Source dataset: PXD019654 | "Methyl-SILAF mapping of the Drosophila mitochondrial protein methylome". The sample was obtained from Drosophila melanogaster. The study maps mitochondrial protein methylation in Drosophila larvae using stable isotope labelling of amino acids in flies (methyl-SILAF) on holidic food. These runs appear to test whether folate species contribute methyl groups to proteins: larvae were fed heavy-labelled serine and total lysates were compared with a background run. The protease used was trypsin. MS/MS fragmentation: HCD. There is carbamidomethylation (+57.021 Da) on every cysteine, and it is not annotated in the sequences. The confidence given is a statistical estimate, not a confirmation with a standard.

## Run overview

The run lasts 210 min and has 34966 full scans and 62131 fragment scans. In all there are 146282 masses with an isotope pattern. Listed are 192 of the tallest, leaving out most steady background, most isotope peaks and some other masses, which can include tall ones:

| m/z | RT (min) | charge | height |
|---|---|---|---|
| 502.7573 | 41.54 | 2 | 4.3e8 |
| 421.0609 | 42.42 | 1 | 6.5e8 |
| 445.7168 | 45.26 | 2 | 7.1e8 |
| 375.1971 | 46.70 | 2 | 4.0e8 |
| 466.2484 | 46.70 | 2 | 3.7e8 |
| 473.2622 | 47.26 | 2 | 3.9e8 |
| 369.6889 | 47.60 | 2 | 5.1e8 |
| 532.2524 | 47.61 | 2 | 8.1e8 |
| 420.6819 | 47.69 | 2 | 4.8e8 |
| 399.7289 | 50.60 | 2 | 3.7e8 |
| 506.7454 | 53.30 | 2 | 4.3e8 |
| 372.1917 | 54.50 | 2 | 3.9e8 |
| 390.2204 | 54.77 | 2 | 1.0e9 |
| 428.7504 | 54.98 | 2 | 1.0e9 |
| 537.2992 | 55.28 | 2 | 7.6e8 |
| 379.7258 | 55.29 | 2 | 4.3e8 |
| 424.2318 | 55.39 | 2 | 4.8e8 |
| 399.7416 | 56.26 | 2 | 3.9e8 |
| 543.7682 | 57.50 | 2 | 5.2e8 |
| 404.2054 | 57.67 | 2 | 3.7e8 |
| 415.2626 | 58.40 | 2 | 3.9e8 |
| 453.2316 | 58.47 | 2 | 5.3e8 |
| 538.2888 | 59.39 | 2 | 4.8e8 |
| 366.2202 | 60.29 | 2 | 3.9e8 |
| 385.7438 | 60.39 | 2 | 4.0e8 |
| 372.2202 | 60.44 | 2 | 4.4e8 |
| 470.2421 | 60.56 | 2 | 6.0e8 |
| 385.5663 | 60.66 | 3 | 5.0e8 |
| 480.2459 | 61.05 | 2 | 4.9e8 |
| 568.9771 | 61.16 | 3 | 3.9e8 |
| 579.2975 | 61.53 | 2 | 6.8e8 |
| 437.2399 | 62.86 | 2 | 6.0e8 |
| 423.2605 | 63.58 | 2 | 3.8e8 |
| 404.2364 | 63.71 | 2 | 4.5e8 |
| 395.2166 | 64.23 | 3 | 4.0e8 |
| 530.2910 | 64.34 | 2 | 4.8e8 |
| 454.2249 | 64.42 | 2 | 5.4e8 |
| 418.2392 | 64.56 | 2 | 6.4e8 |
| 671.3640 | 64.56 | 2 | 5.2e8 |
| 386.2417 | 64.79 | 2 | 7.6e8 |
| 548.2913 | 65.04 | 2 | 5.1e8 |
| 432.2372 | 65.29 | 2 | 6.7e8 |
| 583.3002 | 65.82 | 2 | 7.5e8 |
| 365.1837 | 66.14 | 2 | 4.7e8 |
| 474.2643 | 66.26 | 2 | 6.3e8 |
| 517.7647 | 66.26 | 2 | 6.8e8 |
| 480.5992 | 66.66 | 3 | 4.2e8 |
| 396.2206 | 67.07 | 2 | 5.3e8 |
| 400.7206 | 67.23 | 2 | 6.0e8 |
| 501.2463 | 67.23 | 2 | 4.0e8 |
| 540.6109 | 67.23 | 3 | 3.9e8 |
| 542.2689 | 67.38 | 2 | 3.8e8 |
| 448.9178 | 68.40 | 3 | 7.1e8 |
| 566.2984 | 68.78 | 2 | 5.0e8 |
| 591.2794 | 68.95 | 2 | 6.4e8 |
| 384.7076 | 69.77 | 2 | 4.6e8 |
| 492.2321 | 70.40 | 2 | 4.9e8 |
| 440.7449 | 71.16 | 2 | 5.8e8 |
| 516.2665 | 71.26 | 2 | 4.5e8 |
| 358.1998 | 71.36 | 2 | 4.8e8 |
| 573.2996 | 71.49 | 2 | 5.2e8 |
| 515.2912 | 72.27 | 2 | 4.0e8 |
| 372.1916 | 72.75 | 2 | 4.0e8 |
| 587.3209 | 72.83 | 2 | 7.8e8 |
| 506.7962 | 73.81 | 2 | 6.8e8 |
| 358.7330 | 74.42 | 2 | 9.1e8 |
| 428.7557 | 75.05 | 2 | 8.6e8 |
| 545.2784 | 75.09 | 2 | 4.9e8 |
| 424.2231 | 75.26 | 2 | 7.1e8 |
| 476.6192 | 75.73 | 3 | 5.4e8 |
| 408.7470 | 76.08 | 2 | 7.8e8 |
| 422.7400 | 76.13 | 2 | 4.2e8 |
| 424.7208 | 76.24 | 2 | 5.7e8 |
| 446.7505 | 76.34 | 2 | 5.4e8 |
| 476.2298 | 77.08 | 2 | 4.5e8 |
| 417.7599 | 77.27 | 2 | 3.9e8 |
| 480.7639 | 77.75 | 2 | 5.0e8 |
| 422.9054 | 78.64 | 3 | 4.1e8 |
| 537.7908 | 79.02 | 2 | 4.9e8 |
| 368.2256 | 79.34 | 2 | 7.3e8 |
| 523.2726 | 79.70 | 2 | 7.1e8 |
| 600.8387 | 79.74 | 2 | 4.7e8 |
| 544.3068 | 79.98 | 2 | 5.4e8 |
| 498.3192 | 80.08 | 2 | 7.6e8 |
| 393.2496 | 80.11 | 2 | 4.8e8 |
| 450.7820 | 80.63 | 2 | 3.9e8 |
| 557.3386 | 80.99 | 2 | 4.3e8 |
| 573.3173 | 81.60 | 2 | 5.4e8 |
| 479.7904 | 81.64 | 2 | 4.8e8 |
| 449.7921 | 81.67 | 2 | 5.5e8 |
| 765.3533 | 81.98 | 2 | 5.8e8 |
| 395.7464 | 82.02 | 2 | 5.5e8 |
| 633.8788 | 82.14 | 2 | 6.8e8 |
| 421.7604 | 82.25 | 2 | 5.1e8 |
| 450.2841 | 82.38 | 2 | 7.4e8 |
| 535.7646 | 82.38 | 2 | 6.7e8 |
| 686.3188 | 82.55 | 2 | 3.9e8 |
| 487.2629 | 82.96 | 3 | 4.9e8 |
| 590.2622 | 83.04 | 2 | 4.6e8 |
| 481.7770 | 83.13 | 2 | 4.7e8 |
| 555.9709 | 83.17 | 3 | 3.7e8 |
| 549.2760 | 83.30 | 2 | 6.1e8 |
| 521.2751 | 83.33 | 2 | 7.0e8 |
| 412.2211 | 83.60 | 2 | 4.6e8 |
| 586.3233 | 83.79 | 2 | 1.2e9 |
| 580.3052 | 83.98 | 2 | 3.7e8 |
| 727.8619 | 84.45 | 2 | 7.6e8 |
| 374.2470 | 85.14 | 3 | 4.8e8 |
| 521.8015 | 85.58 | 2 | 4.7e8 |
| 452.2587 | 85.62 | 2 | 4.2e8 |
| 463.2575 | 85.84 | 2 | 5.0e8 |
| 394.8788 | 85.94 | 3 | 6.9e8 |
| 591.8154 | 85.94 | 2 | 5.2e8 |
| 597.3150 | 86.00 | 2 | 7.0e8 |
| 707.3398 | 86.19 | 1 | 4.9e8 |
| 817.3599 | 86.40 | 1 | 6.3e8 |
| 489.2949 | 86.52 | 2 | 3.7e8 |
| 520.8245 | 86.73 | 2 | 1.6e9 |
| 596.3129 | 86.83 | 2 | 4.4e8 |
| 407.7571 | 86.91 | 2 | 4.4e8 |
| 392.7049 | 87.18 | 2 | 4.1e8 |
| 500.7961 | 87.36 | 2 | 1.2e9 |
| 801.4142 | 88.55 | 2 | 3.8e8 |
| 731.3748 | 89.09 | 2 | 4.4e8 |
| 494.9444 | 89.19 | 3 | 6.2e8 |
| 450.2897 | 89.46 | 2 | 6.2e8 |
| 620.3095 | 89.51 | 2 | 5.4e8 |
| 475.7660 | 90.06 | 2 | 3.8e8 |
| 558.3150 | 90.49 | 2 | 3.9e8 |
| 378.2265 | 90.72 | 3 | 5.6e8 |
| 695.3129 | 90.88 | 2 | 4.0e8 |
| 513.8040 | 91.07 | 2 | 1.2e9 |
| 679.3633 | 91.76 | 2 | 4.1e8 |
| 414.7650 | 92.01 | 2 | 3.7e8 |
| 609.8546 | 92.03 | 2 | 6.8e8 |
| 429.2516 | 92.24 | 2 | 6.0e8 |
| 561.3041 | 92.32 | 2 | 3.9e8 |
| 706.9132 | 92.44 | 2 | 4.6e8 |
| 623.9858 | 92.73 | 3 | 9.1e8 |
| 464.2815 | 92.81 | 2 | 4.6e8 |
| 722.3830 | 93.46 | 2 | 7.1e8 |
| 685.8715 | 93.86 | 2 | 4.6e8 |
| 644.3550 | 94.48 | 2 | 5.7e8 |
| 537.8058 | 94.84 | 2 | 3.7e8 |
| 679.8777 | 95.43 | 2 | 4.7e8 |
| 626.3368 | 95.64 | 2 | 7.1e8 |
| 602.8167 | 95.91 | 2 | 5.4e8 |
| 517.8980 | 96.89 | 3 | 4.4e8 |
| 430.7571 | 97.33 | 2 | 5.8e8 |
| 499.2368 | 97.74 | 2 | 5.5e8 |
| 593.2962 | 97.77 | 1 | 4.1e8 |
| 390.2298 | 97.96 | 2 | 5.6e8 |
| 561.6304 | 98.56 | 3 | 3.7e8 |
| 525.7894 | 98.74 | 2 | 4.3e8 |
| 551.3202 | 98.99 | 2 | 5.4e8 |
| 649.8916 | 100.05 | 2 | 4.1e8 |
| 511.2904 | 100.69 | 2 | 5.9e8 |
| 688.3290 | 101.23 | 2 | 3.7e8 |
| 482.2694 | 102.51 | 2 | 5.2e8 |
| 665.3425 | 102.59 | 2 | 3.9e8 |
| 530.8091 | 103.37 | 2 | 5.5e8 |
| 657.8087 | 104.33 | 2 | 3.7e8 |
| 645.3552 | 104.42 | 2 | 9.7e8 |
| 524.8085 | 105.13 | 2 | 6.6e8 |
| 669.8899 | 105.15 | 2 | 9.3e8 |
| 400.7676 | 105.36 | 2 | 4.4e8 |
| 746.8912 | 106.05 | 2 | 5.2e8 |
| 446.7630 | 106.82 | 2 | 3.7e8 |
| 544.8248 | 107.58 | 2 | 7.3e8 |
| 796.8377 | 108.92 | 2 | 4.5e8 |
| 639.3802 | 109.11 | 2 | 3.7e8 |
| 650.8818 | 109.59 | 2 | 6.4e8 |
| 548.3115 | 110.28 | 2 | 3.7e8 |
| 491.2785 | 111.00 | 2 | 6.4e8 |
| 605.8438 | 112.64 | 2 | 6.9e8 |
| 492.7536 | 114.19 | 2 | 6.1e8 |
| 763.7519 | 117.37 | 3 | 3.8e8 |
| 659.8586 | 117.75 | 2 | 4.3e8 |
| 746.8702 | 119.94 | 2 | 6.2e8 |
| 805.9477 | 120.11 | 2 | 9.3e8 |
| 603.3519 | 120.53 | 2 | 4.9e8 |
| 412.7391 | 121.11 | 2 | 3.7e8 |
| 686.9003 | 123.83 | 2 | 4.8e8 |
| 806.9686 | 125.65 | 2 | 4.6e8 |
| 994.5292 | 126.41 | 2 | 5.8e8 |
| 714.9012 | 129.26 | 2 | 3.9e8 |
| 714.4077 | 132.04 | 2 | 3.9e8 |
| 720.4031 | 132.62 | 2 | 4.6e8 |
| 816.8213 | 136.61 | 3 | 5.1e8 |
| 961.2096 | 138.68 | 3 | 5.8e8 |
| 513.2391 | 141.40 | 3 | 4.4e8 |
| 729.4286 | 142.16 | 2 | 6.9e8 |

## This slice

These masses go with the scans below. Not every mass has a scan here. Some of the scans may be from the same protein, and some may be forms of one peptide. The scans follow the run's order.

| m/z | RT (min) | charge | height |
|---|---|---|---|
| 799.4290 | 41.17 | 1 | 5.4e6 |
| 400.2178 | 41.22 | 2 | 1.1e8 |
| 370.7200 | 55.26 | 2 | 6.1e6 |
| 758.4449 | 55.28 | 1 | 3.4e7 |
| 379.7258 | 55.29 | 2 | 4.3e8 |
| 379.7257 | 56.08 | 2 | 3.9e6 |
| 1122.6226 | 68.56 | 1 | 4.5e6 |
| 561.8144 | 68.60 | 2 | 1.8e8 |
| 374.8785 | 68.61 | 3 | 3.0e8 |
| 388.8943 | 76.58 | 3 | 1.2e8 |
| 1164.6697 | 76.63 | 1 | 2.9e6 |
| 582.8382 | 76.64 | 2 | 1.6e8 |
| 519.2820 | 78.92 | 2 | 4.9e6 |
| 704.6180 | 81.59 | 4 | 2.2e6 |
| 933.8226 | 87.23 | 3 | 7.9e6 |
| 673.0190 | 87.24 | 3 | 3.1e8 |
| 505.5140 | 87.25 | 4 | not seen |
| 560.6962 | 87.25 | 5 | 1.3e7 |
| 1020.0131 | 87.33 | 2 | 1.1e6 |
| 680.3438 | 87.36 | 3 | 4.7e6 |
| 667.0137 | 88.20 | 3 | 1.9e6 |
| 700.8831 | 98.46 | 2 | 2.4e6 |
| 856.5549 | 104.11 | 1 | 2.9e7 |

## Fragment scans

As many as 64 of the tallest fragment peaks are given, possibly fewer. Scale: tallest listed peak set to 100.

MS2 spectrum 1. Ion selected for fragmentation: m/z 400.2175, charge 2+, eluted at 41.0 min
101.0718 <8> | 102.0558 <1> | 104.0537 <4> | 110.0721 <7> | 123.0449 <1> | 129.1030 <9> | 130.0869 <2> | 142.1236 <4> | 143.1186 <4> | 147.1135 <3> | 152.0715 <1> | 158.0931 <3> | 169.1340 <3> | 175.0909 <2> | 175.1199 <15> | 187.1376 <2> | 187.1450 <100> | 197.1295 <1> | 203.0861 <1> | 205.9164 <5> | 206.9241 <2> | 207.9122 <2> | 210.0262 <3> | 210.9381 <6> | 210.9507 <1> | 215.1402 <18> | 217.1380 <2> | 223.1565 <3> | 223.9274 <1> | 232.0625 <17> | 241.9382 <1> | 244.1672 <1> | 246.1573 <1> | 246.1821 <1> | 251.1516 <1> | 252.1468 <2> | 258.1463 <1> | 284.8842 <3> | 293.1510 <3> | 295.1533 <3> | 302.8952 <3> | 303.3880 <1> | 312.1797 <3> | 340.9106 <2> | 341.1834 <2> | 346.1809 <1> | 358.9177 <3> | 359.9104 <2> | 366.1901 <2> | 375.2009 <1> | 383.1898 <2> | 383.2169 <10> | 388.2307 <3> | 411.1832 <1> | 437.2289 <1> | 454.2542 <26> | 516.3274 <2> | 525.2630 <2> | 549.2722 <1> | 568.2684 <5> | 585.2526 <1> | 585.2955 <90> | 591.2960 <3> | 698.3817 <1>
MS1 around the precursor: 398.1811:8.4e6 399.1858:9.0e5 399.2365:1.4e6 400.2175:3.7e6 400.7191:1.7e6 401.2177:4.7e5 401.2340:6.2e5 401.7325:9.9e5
Peptide call: TIMAAHR, secure
Protein: ATP synthase subunit O, mitochondrial (ATPsynO, Q24439)
Peak labels: M immonium (104.0537); H immonium (110.0721); y1-NH3+ (158.0931); int(MA-CO) (175.0909); y1+ (175.1199); a2+ (187.1450); b2-H2O+ (197.1295); int(MA) (203.0861); b2+ (215.1402); y5++ (293.1510); y2-NH3+ (295.1533); y2+ (312.1797); y6-NH3++ (341.1834); b3+ (346.1809); y3-NH3+ (366.1901); y3+ (383.2169); int(MAAH) (411.1832); y4-NH3+ (437.2289); y4+ (454.2542); y5-NH3+ (568.2684); y5+ (585.2955); y6+ (698.3817)

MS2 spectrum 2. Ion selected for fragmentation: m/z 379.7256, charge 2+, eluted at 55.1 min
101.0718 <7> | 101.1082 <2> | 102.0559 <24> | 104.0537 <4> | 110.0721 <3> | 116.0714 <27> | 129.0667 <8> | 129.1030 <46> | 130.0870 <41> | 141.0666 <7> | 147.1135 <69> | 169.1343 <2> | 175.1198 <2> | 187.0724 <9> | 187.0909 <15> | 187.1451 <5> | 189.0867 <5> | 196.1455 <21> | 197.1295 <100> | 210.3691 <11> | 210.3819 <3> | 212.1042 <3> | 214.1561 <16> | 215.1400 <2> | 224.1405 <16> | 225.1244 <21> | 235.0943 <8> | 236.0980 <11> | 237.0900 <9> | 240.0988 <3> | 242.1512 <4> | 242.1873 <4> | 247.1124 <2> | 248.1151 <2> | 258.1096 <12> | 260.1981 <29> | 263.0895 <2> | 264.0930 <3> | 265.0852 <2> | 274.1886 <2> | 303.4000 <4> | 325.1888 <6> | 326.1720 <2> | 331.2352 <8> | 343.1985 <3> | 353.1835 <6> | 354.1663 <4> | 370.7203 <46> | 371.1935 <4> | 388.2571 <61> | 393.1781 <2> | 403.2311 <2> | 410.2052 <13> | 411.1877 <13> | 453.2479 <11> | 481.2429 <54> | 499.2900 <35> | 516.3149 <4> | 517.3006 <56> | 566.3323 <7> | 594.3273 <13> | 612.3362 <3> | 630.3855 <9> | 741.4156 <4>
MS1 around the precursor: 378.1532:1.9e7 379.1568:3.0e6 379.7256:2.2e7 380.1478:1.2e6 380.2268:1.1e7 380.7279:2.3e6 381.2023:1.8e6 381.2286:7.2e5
Peptide call: QLEGALK, secure
Protein: ATP synthase subunit O, mitochondrial (ATPsynO, Q24439)
Peak labels: a1+ (101.0718); K immonium (101.1082); E immonium (102.0559); int(GA) (129.0667); y1-H2O+ (129.1030); y1-NH3+ (130.0870); y1+ (147.1135); int(EG) (187.0724); a2+ (214.1561); b2-H2O+ (224.1405); b2-NH3+ (225.1244); int(EGA-H2O) (240.0988); b2+ (242.1512); y2-H2O+ (242.1873); int(EGA) (258.1096); y2+ (260.1981); y3+ (331.2352); a3+ (343.1985); b3-H2O+ (353.1835); b3-NH3+ (354.1663); precursor-H2O++ (370.7203); b3+ (371.1935); y4+ (388.2571); b4-H2O+ (410.2052); b4-NH3+ (411.1877); b5-H2O+ (481.2429); y5-H2O+ (499.2900); y5+ (517.3006); b6-H2O+ (594.3273); b6+ (612.3362); y6+ (630.3855)

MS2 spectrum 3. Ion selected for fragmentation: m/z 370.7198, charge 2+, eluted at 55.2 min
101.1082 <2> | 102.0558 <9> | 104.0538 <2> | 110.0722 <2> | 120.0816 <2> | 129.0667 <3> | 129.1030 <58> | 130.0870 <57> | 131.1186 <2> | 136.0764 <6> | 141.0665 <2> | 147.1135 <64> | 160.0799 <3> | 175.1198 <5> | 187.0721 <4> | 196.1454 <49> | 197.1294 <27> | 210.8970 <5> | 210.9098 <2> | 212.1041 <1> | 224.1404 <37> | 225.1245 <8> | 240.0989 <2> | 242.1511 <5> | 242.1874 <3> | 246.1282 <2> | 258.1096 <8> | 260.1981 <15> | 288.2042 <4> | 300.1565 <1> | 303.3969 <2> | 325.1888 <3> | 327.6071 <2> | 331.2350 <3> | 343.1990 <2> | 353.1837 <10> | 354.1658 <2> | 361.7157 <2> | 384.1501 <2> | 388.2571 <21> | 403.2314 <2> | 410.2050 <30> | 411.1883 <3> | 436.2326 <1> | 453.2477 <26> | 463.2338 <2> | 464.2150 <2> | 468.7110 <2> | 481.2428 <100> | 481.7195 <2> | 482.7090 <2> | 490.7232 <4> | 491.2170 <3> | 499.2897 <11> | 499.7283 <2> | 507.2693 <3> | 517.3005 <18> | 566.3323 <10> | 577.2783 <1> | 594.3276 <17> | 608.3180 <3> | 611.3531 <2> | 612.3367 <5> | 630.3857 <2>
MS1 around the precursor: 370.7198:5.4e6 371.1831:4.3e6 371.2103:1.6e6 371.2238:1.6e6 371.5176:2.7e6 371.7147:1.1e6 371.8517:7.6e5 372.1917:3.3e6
Relative to scan 2, the neutral mass is about 18.01 Da lighter. Recurring here: that scan's b2+, y1+, y2+, y3+ and y4+. Shifted by that mass: scan 2's b3+ to 353.1837, b6+ to 594.3276, y5+ to 499.2897.
Peptide call: QLE[-18.0106]GALK, favoured
Protein: ATP synthase subunit O, mitochondrial (ATPsynO, Q24439), if the peptide is right
Peak labels: K immonium (101.1082); int(GA) (129.0667); y1-H2O+ (129.1030); y1-NH3+ (130.0870); y1+ (147.1135); b2-H2O+ (224.1404); b2-NH3+ (225.1245); int(E[-18.0106]GA) (240.0989); b2+ (242.1511); y2-H2O+ (242.1874); y2+ (260.1981); a3+ (325.1888); y3+ (331.2350); b3+ (353.1837); precursor-H2O++ (361.7157); y4+ (388.2571); b4+ (410.2050); a5+ (453.2477); b5-H2O+ (463.2338); b5-NH3+ (464.2150); b5+ (481.2428); y5+ (499.2897); a6+ (566.3323); b6+ (594.3276)

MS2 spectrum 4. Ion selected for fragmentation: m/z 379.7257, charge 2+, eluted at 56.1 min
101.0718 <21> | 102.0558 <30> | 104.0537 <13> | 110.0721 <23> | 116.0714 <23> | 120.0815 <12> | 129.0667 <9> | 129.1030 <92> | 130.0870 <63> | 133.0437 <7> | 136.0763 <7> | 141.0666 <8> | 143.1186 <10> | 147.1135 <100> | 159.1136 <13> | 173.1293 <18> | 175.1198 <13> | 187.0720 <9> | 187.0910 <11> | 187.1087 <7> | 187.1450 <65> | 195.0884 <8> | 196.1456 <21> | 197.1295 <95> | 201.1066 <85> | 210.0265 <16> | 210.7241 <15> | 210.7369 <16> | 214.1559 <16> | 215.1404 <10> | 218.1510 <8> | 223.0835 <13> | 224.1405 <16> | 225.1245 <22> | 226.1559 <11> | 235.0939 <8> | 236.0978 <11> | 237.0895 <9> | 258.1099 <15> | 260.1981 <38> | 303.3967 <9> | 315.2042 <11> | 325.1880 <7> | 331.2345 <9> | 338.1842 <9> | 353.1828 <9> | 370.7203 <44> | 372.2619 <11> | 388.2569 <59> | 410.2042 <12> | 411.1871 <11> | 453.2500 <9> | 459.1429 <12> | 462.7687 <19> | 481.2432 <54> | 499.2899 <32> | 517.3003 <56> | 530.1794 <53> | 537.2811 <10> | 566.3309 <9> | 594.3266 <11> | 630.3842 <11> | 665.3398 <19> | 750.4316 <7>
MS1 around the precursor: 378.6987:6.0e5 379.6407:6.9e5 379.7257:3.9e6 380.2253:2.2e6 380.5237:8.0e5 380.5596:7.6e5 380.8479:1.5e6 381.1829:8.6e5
Same precursor as scan 2. Recurring here: that scan's y1+, y2+, y3+, y4+, y5+ and y6+.
Peptide call: QLEGALK, secure
Protein: ATP synthase subunit O, mitochondrial (ATPsynO, Q24439)
Peak labels: a1+ (101.0718); E immonium (102.0558); y1-H2O+ (129.1030); y1-NH3+ (130.0870); y1+ (147.1135); a2+ (214.1559); b2-H2O+ (224.1405); b2-NH3+ (225.1245); int(EGA) (258.1099); y2+ (260.1981); y3+ (331.2345); b3-H2O+ (353.1828); precursor-H2O++ (370.7203); y4+ (388.2569); b4-H2O+ (410.2042); b4-NH3+ (411.1871); b5-H2O+ (481.2432); y5-H2O+ (499.2899); y5+ (517.3003); b6-H2O+ (594.3266); y6+ (630.3842)

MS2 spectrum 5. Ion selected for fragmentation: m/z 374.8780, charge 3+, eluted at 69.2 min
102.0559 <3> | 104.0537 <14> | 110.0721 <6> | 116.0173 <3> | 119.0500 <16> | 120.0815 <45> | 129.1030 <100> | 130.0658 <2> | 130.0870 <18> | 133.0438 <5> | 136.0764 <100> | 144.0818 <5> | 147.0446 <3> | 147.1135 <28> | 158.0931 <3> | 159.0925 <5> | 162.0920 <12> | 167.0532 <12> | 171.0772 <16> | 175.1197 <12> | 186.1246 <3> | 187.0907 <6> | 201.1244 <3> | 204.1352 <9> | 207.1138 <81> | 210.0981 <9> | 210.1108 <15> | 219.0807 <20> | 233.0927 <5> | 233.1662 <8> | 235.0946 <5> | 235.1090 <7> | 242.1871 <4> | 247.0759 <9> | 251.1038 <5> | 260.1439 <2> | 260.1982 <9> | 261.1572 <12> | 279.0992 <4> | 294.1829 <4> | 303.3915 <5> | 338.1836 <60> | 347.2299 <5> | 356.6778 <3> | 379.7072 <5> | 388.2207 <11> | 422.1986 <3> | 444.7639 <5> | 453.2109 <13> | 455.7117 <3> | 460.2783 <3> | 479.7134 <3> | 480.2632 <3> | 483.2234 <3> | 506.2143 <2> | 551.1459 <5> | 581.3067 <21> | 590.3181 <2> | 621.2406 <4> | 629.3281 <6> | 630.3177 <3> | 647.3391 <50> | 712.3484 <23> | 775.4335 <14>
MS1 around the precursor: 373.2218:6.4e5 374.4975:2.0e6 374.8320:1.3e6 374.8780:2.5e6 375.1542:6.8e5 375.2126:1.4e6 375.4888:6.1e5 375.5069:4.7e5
Peptide call: SFLKGNESLK, secure
Protein: ATP synthase subunit O, mitochondrial (ATPsynO, Q24439)
Peak labels: E immonium (102.0559); F immonium (120.0815); y1-H2O+ (129.1030); y1-NH3+ (130.0870); y1+ (147.1135); a2+ (207.1138); b2+ (235.1090); y2-H2O+ (242.1871); y2+ (260.1982); y3+ (347.2299); y7-NH3++ (379.7072); y7++ (388.2207); y8++ (444.7639); y5+ (590.3181); y7+ (775.4335)

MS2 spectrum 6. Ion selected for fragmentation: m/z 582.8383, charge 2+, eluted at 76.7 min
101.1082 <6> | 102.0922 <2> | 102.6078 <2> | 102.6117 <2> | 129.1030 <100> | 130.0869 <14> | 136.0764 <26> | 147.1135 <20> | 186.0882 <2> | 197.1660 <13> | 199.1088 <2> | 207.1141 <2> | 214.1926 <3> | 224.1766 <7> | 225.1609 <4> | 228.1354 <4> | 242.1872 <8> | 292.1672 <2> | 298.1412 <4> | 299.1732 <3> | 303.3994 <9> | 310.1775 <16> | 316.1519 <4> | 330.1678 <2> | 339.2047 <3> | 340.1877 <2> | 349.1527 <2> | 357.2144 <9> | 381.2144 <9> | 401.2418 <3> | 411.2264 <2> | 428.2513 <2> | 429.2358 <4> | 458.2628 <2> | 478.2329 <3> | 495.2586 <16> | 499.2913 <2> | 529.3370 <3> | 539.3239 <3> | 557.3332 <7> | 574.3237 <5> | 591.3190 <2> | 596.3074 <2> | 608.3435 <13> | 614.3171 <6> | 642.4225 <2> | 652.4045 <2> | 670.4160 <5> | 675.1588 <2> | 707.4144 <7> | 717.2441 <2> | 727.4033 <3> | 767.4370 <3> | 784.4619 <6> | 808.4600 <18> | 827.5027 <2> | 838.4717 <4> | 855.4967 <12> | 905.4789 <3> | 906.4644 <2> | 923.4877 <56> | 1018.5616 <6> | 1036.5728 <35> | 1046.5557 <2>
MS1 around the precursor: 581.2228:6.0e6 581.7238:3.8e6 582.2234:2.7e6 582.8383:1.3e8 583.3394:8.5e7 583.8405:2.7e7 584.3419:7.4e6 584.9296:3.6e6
Peptide call: KLDTVINAYK, secure
Protein: ATP synthase subunit O, mitochondrial (ATPsynO, Q24439)
Peak labels: a1+ (101.1082); y1-H2O+ (129.1030); y1-NH3+ (130.0869); Y immonium (136.0764); y1+ (147.1135); int(NA) (186.0882); a2+ (214.1926); b2-H2O+ (224.1766); b2-NH3+ (225.1609); int(IN) (228.1354); b2+ (242.1872); y2-H2O+ (292.1672); int(DTV-H2O) (298.1412); int(INA) (299.1732); y2+ (310.1775); int(DTV) (316.1519); int(LDT) (330.1678); b3-H2O+ (339.2047); b3-NH3+ (340.1877); int(NAY) (349.1527); b3+ (357.2144); y3+ (381.2144); b8++ (428.2513); int(LDTV) (429.2358); b4+ (458.2628); y4-NH3+ (478.2329); y4+ (495.2586); a5+ (529.3370); b5-H2O+ (539.3239); b5+ (557.3332); precursor-NH3++ (574.3237); y5-NH3+ (591.3190); y5+ (608.3435); a6+ (642.4225); b6-H2O+ (652.4045); b6+ (670.4160); y6+ (707.4144); b7-NH3+ (767.4370); b7+ (784.4619); y7+ (808.4600); a8+ (827.5027); b8-NH3+ (838.4717); b8+ (855.4967); y8-H2O+ (905.4789); y8-NH3+ (906.4644); y8+ (923.4877); b9+ (1018.5616); y9+ (1036.5728)

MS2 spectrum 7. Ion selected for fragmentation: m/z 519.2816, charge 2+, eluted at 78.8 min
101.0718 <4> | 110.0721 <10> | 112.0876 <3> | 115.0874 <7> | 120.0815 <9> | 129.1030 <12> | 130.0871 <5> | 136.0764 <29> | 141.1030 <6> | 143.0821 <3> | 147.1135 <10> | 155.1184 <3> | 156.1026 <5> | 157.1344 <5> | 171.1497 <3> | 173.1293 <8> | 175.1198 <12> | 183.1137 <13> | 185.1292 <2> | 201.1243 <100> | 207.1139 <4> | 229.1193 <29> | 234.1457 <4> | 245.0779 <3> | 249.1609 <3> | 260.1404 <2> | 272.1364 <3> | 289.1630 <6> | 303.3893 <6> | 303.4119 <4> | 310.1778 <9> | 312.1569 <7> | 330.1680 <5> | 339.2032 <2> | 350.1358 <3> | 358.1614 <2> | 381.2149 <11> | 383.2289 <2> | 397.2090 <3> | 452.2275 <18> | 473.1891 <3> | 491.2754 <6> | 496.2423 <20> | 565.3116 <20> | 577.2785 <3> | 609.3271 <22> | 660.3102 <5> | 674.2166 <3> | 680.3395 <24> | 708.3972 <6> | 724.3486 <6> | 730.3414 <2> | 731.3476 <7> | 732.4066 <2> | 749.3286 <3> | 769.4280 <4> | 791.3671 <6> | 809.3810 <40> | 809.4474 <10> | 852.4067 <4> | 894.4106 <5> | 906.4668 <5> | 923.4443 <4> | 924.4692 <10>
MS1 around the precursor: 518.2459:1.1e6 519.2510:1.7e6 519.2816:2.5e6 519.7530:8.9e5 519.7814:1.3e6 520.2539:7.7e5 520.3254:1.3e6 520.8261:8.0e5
Against scan 6, the neutral mass is about 127.11 Da lighter. Recurring here: scan 6's y1+, y2+ and y3+.
Peptide call: LDTVIN[+0.9840]AYK, secure
Protein: ATP synthase subunit O, mitochondrial (ATPsynO, Q24439)
Peak labels: y1-H2O+ (129.1030); y1-NH3+ (130.0871); Y immonium (136.0764); y1+ (147.1135); a2+ (201.1243); b2+ (229.1193); y2+ (310.1778); b3-H2O+ (312.1569); b3+ (330.1680); int(N[+0.9840]AY) (350.1358); y3+ (381.2149); y4+ (496.2423); y5+ (609.3271); y6+ (708.3972); y7+ (809.4474); y8-H2O+ (906.4668); y8+ (924.4692)

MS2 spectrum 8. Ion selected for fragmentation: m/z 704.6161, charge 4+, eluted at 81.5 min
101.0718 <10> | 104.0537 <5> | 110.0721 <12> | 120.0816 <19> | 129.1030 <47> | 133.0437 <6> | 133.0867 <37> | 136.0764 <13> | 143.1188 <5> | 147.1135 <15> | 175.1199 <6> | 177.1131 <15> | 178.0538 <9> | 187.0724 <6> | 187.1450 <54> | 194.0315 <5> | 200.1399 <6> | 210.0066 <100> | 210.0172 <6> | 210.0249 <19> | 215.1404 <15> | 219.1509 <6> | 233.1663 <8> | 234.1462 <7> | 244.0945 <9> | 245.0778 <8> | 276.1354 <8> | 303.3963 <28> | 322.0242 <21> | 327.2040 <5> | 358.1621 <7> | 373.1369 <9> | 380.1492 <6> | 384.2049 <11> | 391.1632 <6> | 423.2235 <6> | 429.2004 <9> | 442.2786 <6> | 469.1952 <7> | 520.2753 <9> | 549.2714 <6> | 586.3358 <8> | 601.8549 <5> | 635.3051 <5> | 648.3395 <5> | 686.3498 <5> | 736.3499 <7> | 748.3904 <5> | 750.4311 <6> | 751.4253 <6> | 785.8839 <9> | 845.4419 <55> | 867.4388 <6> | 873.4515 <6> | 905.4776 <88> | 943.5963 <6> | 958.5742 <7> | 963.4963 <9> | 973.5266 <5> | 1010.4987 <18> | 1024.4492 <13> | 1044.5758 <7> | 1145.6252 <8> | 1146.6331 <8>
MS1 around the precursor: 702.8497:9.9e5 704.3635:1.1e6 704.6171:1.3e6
Peptide call: TIM[+15.9949]AAHRGEVVCEVVTAKPLDASQSK at M+2, probable
Protein: ATP synthase subunit O, mitochondrial (ATPsynO, Q24439)
Peak labels: Q immonium (101.0718); M immonium (104.0537); H immonium (110.0721); y1-H2O+ (129.1030); C(cam) immonium (133.0437); y1+ (147.1135); a2+ (187.1450); b2+ (215.1404); y2+ (234.1462); y8++ (423.2235); y5+ (520.2753); y6+ (635.3051); y7+ (748.3904); y8+ (845.4419); y10+ (1044.5758); y11+ (1145.6252); y11+ iso1 (1146.6331)

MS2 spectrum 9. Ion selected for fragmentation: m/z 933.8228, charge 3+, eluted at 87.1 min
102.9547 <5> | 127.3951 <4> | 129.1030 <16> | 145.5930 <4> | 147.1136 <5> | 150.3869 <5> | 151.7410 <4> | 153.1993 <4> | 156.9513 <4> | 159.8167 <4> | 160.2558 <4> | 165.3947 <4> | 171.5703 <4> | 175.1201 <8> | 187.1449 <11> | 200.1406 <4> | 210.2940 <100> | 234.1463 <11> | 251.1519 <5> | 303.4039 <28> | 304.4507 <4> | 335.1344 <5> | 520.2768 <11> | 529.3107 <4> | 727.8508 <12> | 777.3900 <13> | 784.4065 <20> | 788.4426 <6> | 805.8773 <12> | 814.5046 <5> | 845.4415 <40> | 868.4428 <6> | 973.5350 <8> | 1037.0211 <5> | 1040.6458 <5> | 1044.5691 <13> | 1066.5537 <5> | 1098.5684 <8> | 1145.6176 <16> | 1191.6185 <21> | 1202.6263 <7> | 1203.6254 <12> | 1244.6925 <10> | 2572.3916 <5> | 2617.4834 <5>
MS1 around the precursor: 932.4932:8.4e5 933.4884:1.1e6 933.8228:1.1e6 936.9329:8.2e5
Peptide call: TIMAAHRGEVVCEVVTAKPLDASQSK at M+2, probable
Protein: ATP synthase subunit O, mitochondrial (ATPsynO, Q24439)
Peak labels: y1-H2O+ (129.1030); y1+ (147.1136); a2+ (187.1449); y2+ (234.1463); y5+ (520.2768); b13++ (727.8508); b14++ (777.3900); y8+ (845.4415); b16-H2O++ (868.4428); y9+ (973.5350); y10+ (1044.5691); b10+ (1066.5537); y11+ (1145.6176); y12+ (1244.6925)

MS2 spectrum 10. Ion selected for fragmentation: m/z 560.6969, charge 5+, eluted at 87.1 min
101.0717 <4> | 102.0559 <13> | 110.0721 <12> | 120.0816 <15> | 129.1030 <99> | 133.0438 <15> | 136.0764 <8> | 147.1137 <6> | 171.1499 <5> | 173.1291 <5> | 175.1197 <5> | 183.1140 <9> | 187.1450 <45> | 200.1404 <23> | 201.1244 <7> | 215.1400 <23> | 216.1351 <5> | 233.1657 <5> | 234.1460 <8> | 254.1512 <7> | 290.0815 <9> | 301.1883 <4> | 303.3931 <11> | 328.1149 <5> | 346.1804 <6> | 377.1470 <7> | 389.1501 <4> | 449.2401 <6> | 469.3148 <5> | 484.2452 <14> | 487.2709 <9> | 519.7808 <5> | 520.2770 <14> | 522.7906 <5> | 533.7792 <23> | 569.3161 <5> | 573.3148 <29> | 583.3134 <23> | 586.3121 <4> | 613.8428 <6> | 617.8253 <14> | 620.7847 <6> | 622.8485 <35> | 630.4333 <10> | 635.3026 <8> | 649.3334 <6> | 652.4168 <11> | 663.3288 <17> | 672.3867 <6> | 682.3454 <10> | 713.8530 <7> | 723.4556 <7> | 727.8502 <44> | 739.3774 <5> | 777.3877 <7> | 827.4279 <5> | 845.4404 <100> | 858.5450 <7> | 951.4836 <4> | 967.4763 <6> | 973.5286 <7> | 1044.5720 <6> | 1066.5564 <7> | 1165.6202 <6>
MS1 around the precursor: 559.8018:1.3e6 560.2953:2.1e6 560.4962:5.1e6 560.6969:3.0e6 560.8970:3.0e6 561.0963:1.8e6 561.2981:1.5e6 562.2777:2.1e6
Peptide call: TIMAAHRGEVVCEVVTAKPLDASQSK at M+2, secure
Protein: ATP synthase subunit O, mitochondrial (ATPsynO, Q24439)
Peak labels: Q immonium (101.0717); E immonium (102.0559); H immonium (110.0721); y1-H2O+ (129.1030); C(cam) immonium (133.0438); y1+ (147.1137); int(VT-CO) (173.1291); int(VT-H2O) (183.1140); a2+ (187.1450); int(AK) (200.1404); int(VT) (201.1244); b2+ (215.1400); y2-H2O+ (216.1351); y2+ (234.1460); int(CE) (290.0815); int(TAK) (301.1883); b3+ (346.1804); int(VCE) (389.1501); y4+ (449.2401); b9++ (484.2452); y9++ (487.2709); y5+ (520.2770); y10++ (522.7906); b10++ (533.7792); y11++ (573.3148); b11++ (583.3134); y12-H2O++ (613.8428); y12++ (622.8485); y6+ (635.3026); b12++ (663.3288); y13++ (672.3867); b13++ (727.8502); b14++ (777.3877); y8-H2O+ (827.4279); y8+ (845.4404); b9+ (967.4763); y9+ (973.5286); y10+ (1044.5720); b10+ (1066.5564); b11+ (1165.6202)

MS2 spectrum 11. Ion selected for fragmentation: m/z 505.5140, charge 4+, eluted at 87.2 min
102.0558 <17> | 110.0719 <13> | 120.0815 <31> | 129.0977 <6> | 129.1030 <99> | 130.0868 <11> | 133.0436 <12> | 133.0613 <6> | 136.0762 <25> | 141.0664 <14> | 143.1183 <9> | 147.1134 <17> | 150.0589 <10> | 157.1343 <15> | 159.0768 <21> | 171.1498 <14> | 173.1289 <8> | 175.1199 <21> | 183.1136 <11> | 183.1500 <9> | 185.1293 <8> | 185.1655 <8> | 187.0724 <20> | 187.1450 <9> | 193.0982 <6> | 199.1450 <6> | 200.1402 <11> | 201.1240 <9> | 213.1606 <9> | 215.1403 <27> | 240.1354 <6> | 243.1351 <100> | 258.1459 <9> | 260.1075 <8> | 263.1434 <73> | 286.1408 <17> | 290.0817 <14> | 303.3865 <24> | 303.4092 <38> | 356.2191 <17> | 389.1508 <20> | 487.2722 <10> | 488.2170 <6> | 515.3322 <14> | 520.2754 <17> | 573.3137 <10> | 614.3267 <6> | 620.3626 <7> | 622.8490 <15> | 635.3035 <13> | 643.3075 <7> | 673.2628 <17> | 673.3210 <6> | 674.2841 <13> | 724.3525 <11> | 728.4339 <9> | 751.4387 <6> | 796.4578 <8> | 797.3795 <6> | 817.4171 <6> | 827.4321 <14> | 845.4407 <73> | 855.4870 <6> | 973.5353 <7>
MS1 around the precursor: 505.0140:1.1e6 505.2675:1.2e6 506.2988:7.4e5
Peptide call: GEVVCEVVTAKPLDASQSK at M+2, secure
Protein: ATP synthase subunit O, mitochondrial (ATPsynO, Q24439)
Peak labels: E immonium (102.0558); y1-H2O+ (129.1030); y1-NH3+ (130.0868); C(cam) immonium (133.0436); y1+ (147.1134); a2+ (159.0768); b2+ (187.0724); a3+ (258.1459); b3+ (286.1408); int(VCE) (389.1508); y9++ (487.2722); int(EVVC) (488.2170); y5+ (520.2754); y11++ (573.3137); y12++ (622.8490); y6+ (635.3035); b6+ (674.2841); y8-H2O+ (827.4321); y8+ (845.4407); y9+ (973.5353)

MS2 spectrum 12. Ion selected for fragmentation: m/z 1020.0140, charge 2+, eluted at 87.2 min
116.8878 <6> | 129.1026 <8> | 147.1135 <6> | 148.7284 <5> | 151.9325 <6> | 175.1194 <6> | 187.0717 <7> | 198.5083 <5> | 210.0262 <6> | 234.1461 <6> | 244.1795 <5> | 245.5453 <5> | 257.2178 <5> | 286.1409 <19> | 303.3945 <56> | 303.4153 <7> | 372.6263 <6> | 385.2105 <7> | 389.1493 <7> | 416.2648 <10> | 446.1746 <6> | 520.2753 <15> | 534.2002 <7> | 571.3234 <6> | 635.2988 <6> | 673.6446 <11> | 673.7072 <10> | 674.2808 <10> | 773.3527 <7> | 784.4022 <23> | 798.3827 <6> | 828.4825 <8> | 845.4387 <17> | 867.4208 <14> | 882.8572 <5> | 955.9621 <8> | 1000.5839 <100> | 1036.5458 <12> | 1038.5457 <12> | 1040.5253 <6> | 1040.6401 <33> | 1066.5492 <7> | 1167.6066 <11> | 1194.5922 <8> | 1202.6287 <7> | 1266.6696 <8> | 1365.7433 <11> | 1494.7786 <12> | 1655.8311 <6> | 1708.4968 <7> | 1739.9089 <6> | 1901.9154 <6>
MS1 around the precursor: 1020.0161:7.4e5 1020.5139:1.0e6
Peptide call: no reliable match

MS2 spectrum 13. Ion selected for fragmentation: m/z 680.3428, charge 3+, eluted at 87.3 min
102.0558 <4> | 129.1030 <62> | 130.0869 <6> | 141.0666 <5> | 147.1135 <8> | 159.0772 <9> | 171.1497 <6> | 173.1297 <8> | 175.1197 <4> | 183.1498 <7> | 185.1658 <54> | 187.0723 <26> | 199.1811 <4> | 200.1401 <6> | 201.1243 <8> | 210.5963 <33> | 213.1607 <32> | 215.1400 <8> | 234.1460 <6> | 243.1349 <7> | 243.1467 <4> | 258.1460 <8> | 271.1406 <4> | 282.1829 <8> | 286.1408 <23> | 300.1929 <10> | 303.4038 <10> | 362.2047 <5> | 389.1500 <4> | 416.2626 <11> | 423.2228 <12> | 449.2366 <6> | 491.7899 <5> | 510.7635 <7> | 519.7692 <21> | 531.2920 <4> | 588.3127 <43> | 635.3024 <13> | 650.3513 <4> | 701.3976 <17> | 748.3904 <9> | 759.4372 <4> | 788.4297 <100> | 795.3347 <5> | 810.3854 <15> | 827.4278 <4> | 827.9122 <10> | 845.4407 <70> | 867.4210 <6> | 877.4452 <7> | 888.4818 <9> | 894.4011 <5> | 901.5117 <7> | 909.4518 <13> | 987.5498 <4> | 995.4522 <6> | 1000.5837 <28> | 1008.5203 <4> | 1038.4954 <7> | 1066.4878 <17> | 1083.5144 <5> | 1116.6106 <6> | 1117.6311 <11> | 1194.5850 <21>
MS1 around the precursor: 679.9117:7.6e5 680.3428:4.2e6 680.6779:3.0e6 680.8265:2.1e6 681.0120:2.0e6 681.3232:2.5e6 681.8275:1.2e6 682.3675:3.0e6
Peptide call: GEVVCEVVTAKPLDASQSK and a sodium ion in place of a proton (+21.982 Da), position not fixed by the fragments, probable
Protein: ATP synthase subunit O, mitochondrial (ATPsynO, Q24439)
Peak labels: E immonium (102.0558); y1-H2O+ (129.1030); y1-NH3+ (130.0869); y1+ (147.1135); a2+ (159.0772); b2+ (187.0723); y2+ (234.1460); a3+ (258.1460); int(VVT-H2O) (282.1829); b3+ (286.1408); int(VVT) (300.1929); y3+ (362.2047); y8++ (423.2228); y4+ (449.2366); y6+ (635.3024); y7+ (748.3904); b7+ (795.3347); y8-H2O+ (827.4278); y15++ (827.9122); y8+ (845.4407); y16++ (877.4452); b8+ (894.4011); b9+ (995.4522); a10+ (1038.4954); b10+ (1066.4878); b11+ (1194.5850)

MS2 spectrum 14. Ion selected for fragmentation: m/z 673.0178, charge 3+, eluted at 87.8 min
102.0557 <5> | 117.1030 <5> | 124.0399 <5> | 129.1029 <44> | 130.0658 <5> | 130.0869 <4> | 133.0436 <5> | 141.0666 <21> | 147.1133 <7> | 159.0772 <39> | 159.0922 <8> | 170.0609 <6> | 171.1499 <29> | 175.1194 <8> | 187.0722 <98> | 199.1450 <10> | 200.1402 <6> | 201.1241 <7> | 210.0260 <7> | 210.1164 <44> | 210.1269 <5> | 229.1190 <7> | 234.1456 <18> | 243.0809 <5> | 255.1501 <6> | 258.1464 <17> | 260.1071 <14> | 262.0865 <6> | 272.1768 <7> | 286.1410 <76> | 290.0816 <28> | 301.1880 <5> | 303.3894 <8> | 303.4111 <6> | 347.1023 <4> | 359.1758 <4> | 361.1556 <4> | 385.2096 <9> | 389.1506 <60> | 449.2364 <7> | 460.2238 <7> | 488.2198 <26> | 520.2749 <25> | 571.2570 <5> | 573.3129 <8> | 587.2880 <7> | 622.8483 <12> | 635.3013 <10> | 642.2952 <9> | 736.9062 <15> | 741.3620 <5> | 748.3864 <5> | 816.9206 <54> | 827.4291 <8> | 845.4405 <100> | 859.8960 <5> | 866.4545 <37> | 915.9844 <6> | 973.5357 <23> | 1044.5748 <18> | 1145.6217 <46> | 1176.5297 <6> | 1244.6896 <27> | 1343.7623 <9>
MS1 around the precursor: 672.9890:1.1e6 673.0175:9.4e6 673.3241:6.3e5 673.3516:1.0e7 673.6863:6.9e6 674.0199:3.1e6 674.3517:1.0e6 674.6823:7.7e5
Relative to scan 13, the neutral mass is about 21.98 Da lighter. Shared peaks include scan 13's b2+, b3+, y1+, y2+, y4+, y6+, y7+ and y8+. Moved by the same mass, divided by the ion's charge: that scan's y15++ to 816.9206, y16++ to 866.4545.
Peptide call: GEVVCEVVTAKPLDASQSK, secure
Protein: ATP synthase subunit O, mitochondrial (ATPsynO, Q24439)
Peak labels: E immonium (102.0557); y1-H2O+ (129.1029); y1-NH3+ (130.0869); C(cam) immonium (133.0436); y1+ (147.1133); a2+ (159.0772); int(VV-CO) (171.1499); b2+ (187.0722); int(VV) (199.1450); int(AK) (200.1402); int(VT) (201.1241); int(EV) (229.1190); y2+ (234.1456); a3+ (258.1464); int(VC) (260.1071); int(CE-CO) (262.0865); b3+ (286.1410); int(CE) (290.0816); int(TAK) (301.1880); int(VVC) (359.1758); b4+ (385.2096); int(VCE) (389.1506); y4+ (449.2364); int(EVVC) (488.2198); y5+ (520.2749); y11++ (573.3129); y12++ (622.8483); y6+ (635.3013); y14++ (736.9062); y7+ (748.3864); y15++ (816.9206); y8-H2O+ (827.4291); y8+ (845.4405); y16++ (866.4545); y17++ (915.9844); y9+ (973.5357); y10+ (1044.5748); y11+ (1145.6217); y12+ (1244.6896); y13+ (1343.7623)

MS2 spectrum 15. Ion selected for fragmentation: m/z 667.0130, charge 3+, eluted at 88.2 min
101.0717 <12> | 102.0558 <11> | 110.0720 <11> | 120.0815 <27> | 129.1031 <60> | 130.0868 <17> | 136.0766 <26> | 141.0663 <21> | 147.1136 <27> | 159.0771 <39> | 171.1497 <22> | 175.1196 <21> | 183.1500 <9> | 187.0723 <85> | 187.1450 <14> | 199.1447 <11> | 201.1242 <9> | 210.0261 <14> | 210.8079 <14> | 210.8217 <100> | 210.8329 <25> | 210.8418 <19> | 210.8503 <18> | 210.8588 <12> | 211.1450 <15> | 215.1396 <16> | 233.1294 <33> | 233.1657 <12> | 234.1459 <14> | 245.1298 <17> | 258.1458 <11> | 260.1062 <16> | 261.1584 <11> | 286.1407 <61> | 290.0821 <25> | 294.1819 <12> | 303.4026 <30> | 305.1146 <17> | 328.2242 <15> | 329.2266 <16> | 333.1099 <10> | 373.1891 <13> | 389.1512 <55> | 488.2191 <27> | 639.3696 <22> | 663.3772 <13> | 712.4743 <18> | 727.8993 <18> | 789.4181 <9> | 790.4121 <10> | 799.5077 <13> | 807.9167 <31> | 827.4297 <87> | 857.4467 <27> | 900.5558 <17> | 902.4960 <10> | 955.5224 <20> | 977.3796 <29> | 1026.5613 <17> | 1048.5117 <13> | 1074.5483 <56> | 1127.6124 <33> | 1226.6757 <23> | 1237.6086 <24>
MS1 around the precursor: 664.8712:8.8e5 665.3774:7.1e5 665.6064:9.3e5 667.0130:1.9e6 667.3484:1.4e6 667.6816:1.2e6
Relative to scan 14, this peptide measures about 18.01 Da lighter. The peaks in common include that scan's b2+, b3+, y1+ and y2+. Shifted by that mass: scan 14's y8+ to 827.4297, y9+ to 955.5224, y10+ to 1026.5613, y11+ to 1127.6124, y12+ to 1226.6757.
Peptide call: GEVVCEVVTAKPLD[-18.0106]ASQSK, favoured or GEVVCEVVTAKPLDAS[-18.0106]QSK, outside chance
Positional isomers that this scan does not fully resolve.
Protein: ATP synthase subunit O, mitochondrial (ATPsynO, Q24439)
Peak labels (first sequence): Q immonium (101.0717); E immonium (102.0558); y1-H2O+ (129.1031); y1-NH3+ (130.0868); y1+ (147.1136); a2+ (159.0771); b2+ (187.0723); y2+ (234.1459); a3+ (258.1458); b3+ (286.1407); int(VCE) (389.1512); int(EVVC) (488.2191); y13++ (663.3772); y14++ (727.8993); y15++ (807.9167); y8+ (827.4297); y16++ (857.4467); y9+ (955.5224); y10+ (1026.5613); y11+ (1127.6124); y12+ (1226.6757)

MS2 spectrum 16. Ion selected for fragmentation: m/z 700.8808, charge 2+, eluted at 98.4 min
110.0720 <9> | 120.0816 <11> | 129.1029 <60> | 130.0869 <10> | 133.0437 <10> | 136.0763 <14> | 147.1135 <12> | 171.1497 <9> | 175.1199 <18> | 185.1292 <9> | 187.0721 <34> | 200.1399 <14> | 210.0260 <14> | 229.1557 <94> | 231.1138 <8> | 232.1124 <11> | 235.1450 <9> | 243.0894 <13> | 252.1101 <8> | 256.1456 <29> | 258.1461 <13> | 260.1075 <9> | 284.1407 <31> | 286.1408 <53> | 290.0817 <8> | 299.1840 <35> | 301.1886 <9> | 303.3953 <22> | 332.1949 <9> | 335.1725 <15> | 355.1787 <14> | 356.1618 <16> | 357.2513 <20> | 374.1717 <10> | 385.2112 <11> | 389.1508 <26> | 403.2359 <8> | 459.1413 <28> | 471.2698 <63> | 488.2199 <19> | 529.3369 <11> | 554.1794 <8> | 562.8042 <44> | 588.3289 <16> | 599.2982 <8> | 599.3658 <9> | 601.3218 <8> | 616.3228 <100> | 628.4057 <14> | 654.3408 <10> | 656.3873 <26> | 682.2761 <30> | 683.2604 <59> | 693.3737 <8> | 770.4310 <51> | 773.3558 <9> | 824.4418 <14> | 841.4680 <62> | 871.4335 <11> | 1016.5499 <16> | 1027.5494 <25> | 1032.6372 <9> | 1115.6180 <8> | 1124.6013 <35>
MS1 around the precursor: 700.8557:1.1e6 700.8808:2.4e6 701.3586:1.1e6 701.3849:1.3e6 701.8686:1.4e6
Compared with scan 14, this peptide measures about 616.28 Da lighter. Recurring here: that scan's b2+, b3+ and b4+. Moved by the same mass: that scan's y8+ to 229.1557 (y2+ here), y9+ to 357.2513 (y3+ here), y11+ to 529.3369 (y5+ here), y12+ to 628.4057 (y6+ here).
Peptide call: GEVVCEVVTAKPL, secure
Protein: ATP synthase subunit O, mitochondrial (ATPsynO, Q24439)
Peak labels: C(cam) immonium (133.0437); b2+ (187.0721); y2+ (229.1557); a3+ (258.1461); b3+ (286.1408); int(TAK) (301.1886); y3+ (357.2513); b4+ (385.2112); int(VCE) (389.1508); int(EVVC) (488.2199); y5+ (529.3369); y6+ (628.4057); b7+ (773.3558); y9+ (1016.5499); y10+ (1115.6180)

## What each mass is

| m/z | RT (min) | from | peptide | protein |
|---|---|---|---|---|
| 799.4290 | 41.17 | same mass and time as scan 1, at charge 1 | TIMAAHR | ATPsynO |
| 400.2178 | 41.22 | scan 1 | TIMAAHR | ATPsynO |
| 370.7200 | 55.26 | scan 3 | QLE[-18.0106]GALK (uncertain) | ATPsynO, if the peptide is right |
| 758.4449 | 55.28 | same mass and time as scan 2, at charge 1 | QLEGALK | ATPsynO |
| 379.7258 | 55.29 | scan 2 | QLEGALK | ATPsynO |
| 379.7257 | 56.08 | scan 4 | QLEGALK | ATPsynO |
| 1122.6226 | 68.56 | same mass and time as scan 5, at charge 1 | SFLKGNESLK | ATPsynO |
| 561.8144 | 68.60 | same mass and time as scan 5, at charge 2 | SFLKGNESLK | ATPsynO |
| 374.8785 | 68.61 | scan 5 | SFLKGNESLK | ATPsynO |
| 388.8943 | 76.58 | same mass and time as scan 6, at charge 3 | KLDTVINAYK | ATPsynO |
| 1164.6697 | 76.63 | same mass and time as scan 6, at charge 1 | KLDTVINAYK | ATPsynO |
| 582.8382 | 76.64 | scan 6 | KLDTVINAYK | ATPsynO |
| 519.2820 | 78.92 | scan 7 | LDTVIN[+0.9840]AYK | ATPsynO |
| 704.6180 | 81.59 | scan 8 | TIM[+15.9949]AAHRGEVVCEVVTAKPLDASQSK at M+2 | ATPsynO |
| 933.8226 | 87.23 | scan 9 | TIMAAHRGEVVCEVVTAKPLDASQSK at M+2 | ATPsynO |
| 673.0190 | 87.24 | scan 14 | GEVVCEVVTAKPLDASQSK | ATPsynO |
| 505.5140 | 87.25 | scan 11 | GEVVCEVVTAKPLDASQSK at M+2 | ATPsynO |
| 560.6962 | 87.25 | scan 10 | TIMAAHRGEVVCEVVTAKPLDASQSK at M+2 | ATPsynO |
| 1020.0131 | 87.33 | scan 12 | not assigned | - |
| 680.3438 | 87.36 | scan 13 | GEVVCEVVTAKPLDASQSK and a sodium ion in place of a proton (+21.982 Da), position not fixed by the fragments | ATPsynO |
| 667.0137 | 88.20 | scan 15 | GEVVCEVVTAKPLD[-18.0106]ASQSK (site uncertain) | ATPsynO |
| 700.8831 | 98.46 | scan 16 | GEVVCEVVTAKPL | ATPsynO |
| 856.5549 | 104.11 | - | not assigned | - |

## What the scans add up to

- Scans 1, 2, 4, 5, 6, 7, 8, 9, 10, 11, 13, 14, 15 and 16: 8 peptides of ATP synthase subunit O, mitochondrial (ATPsynO, Q24439). These scans cover residues 116-168 of its 209 residues. Scan 3 may belong here too.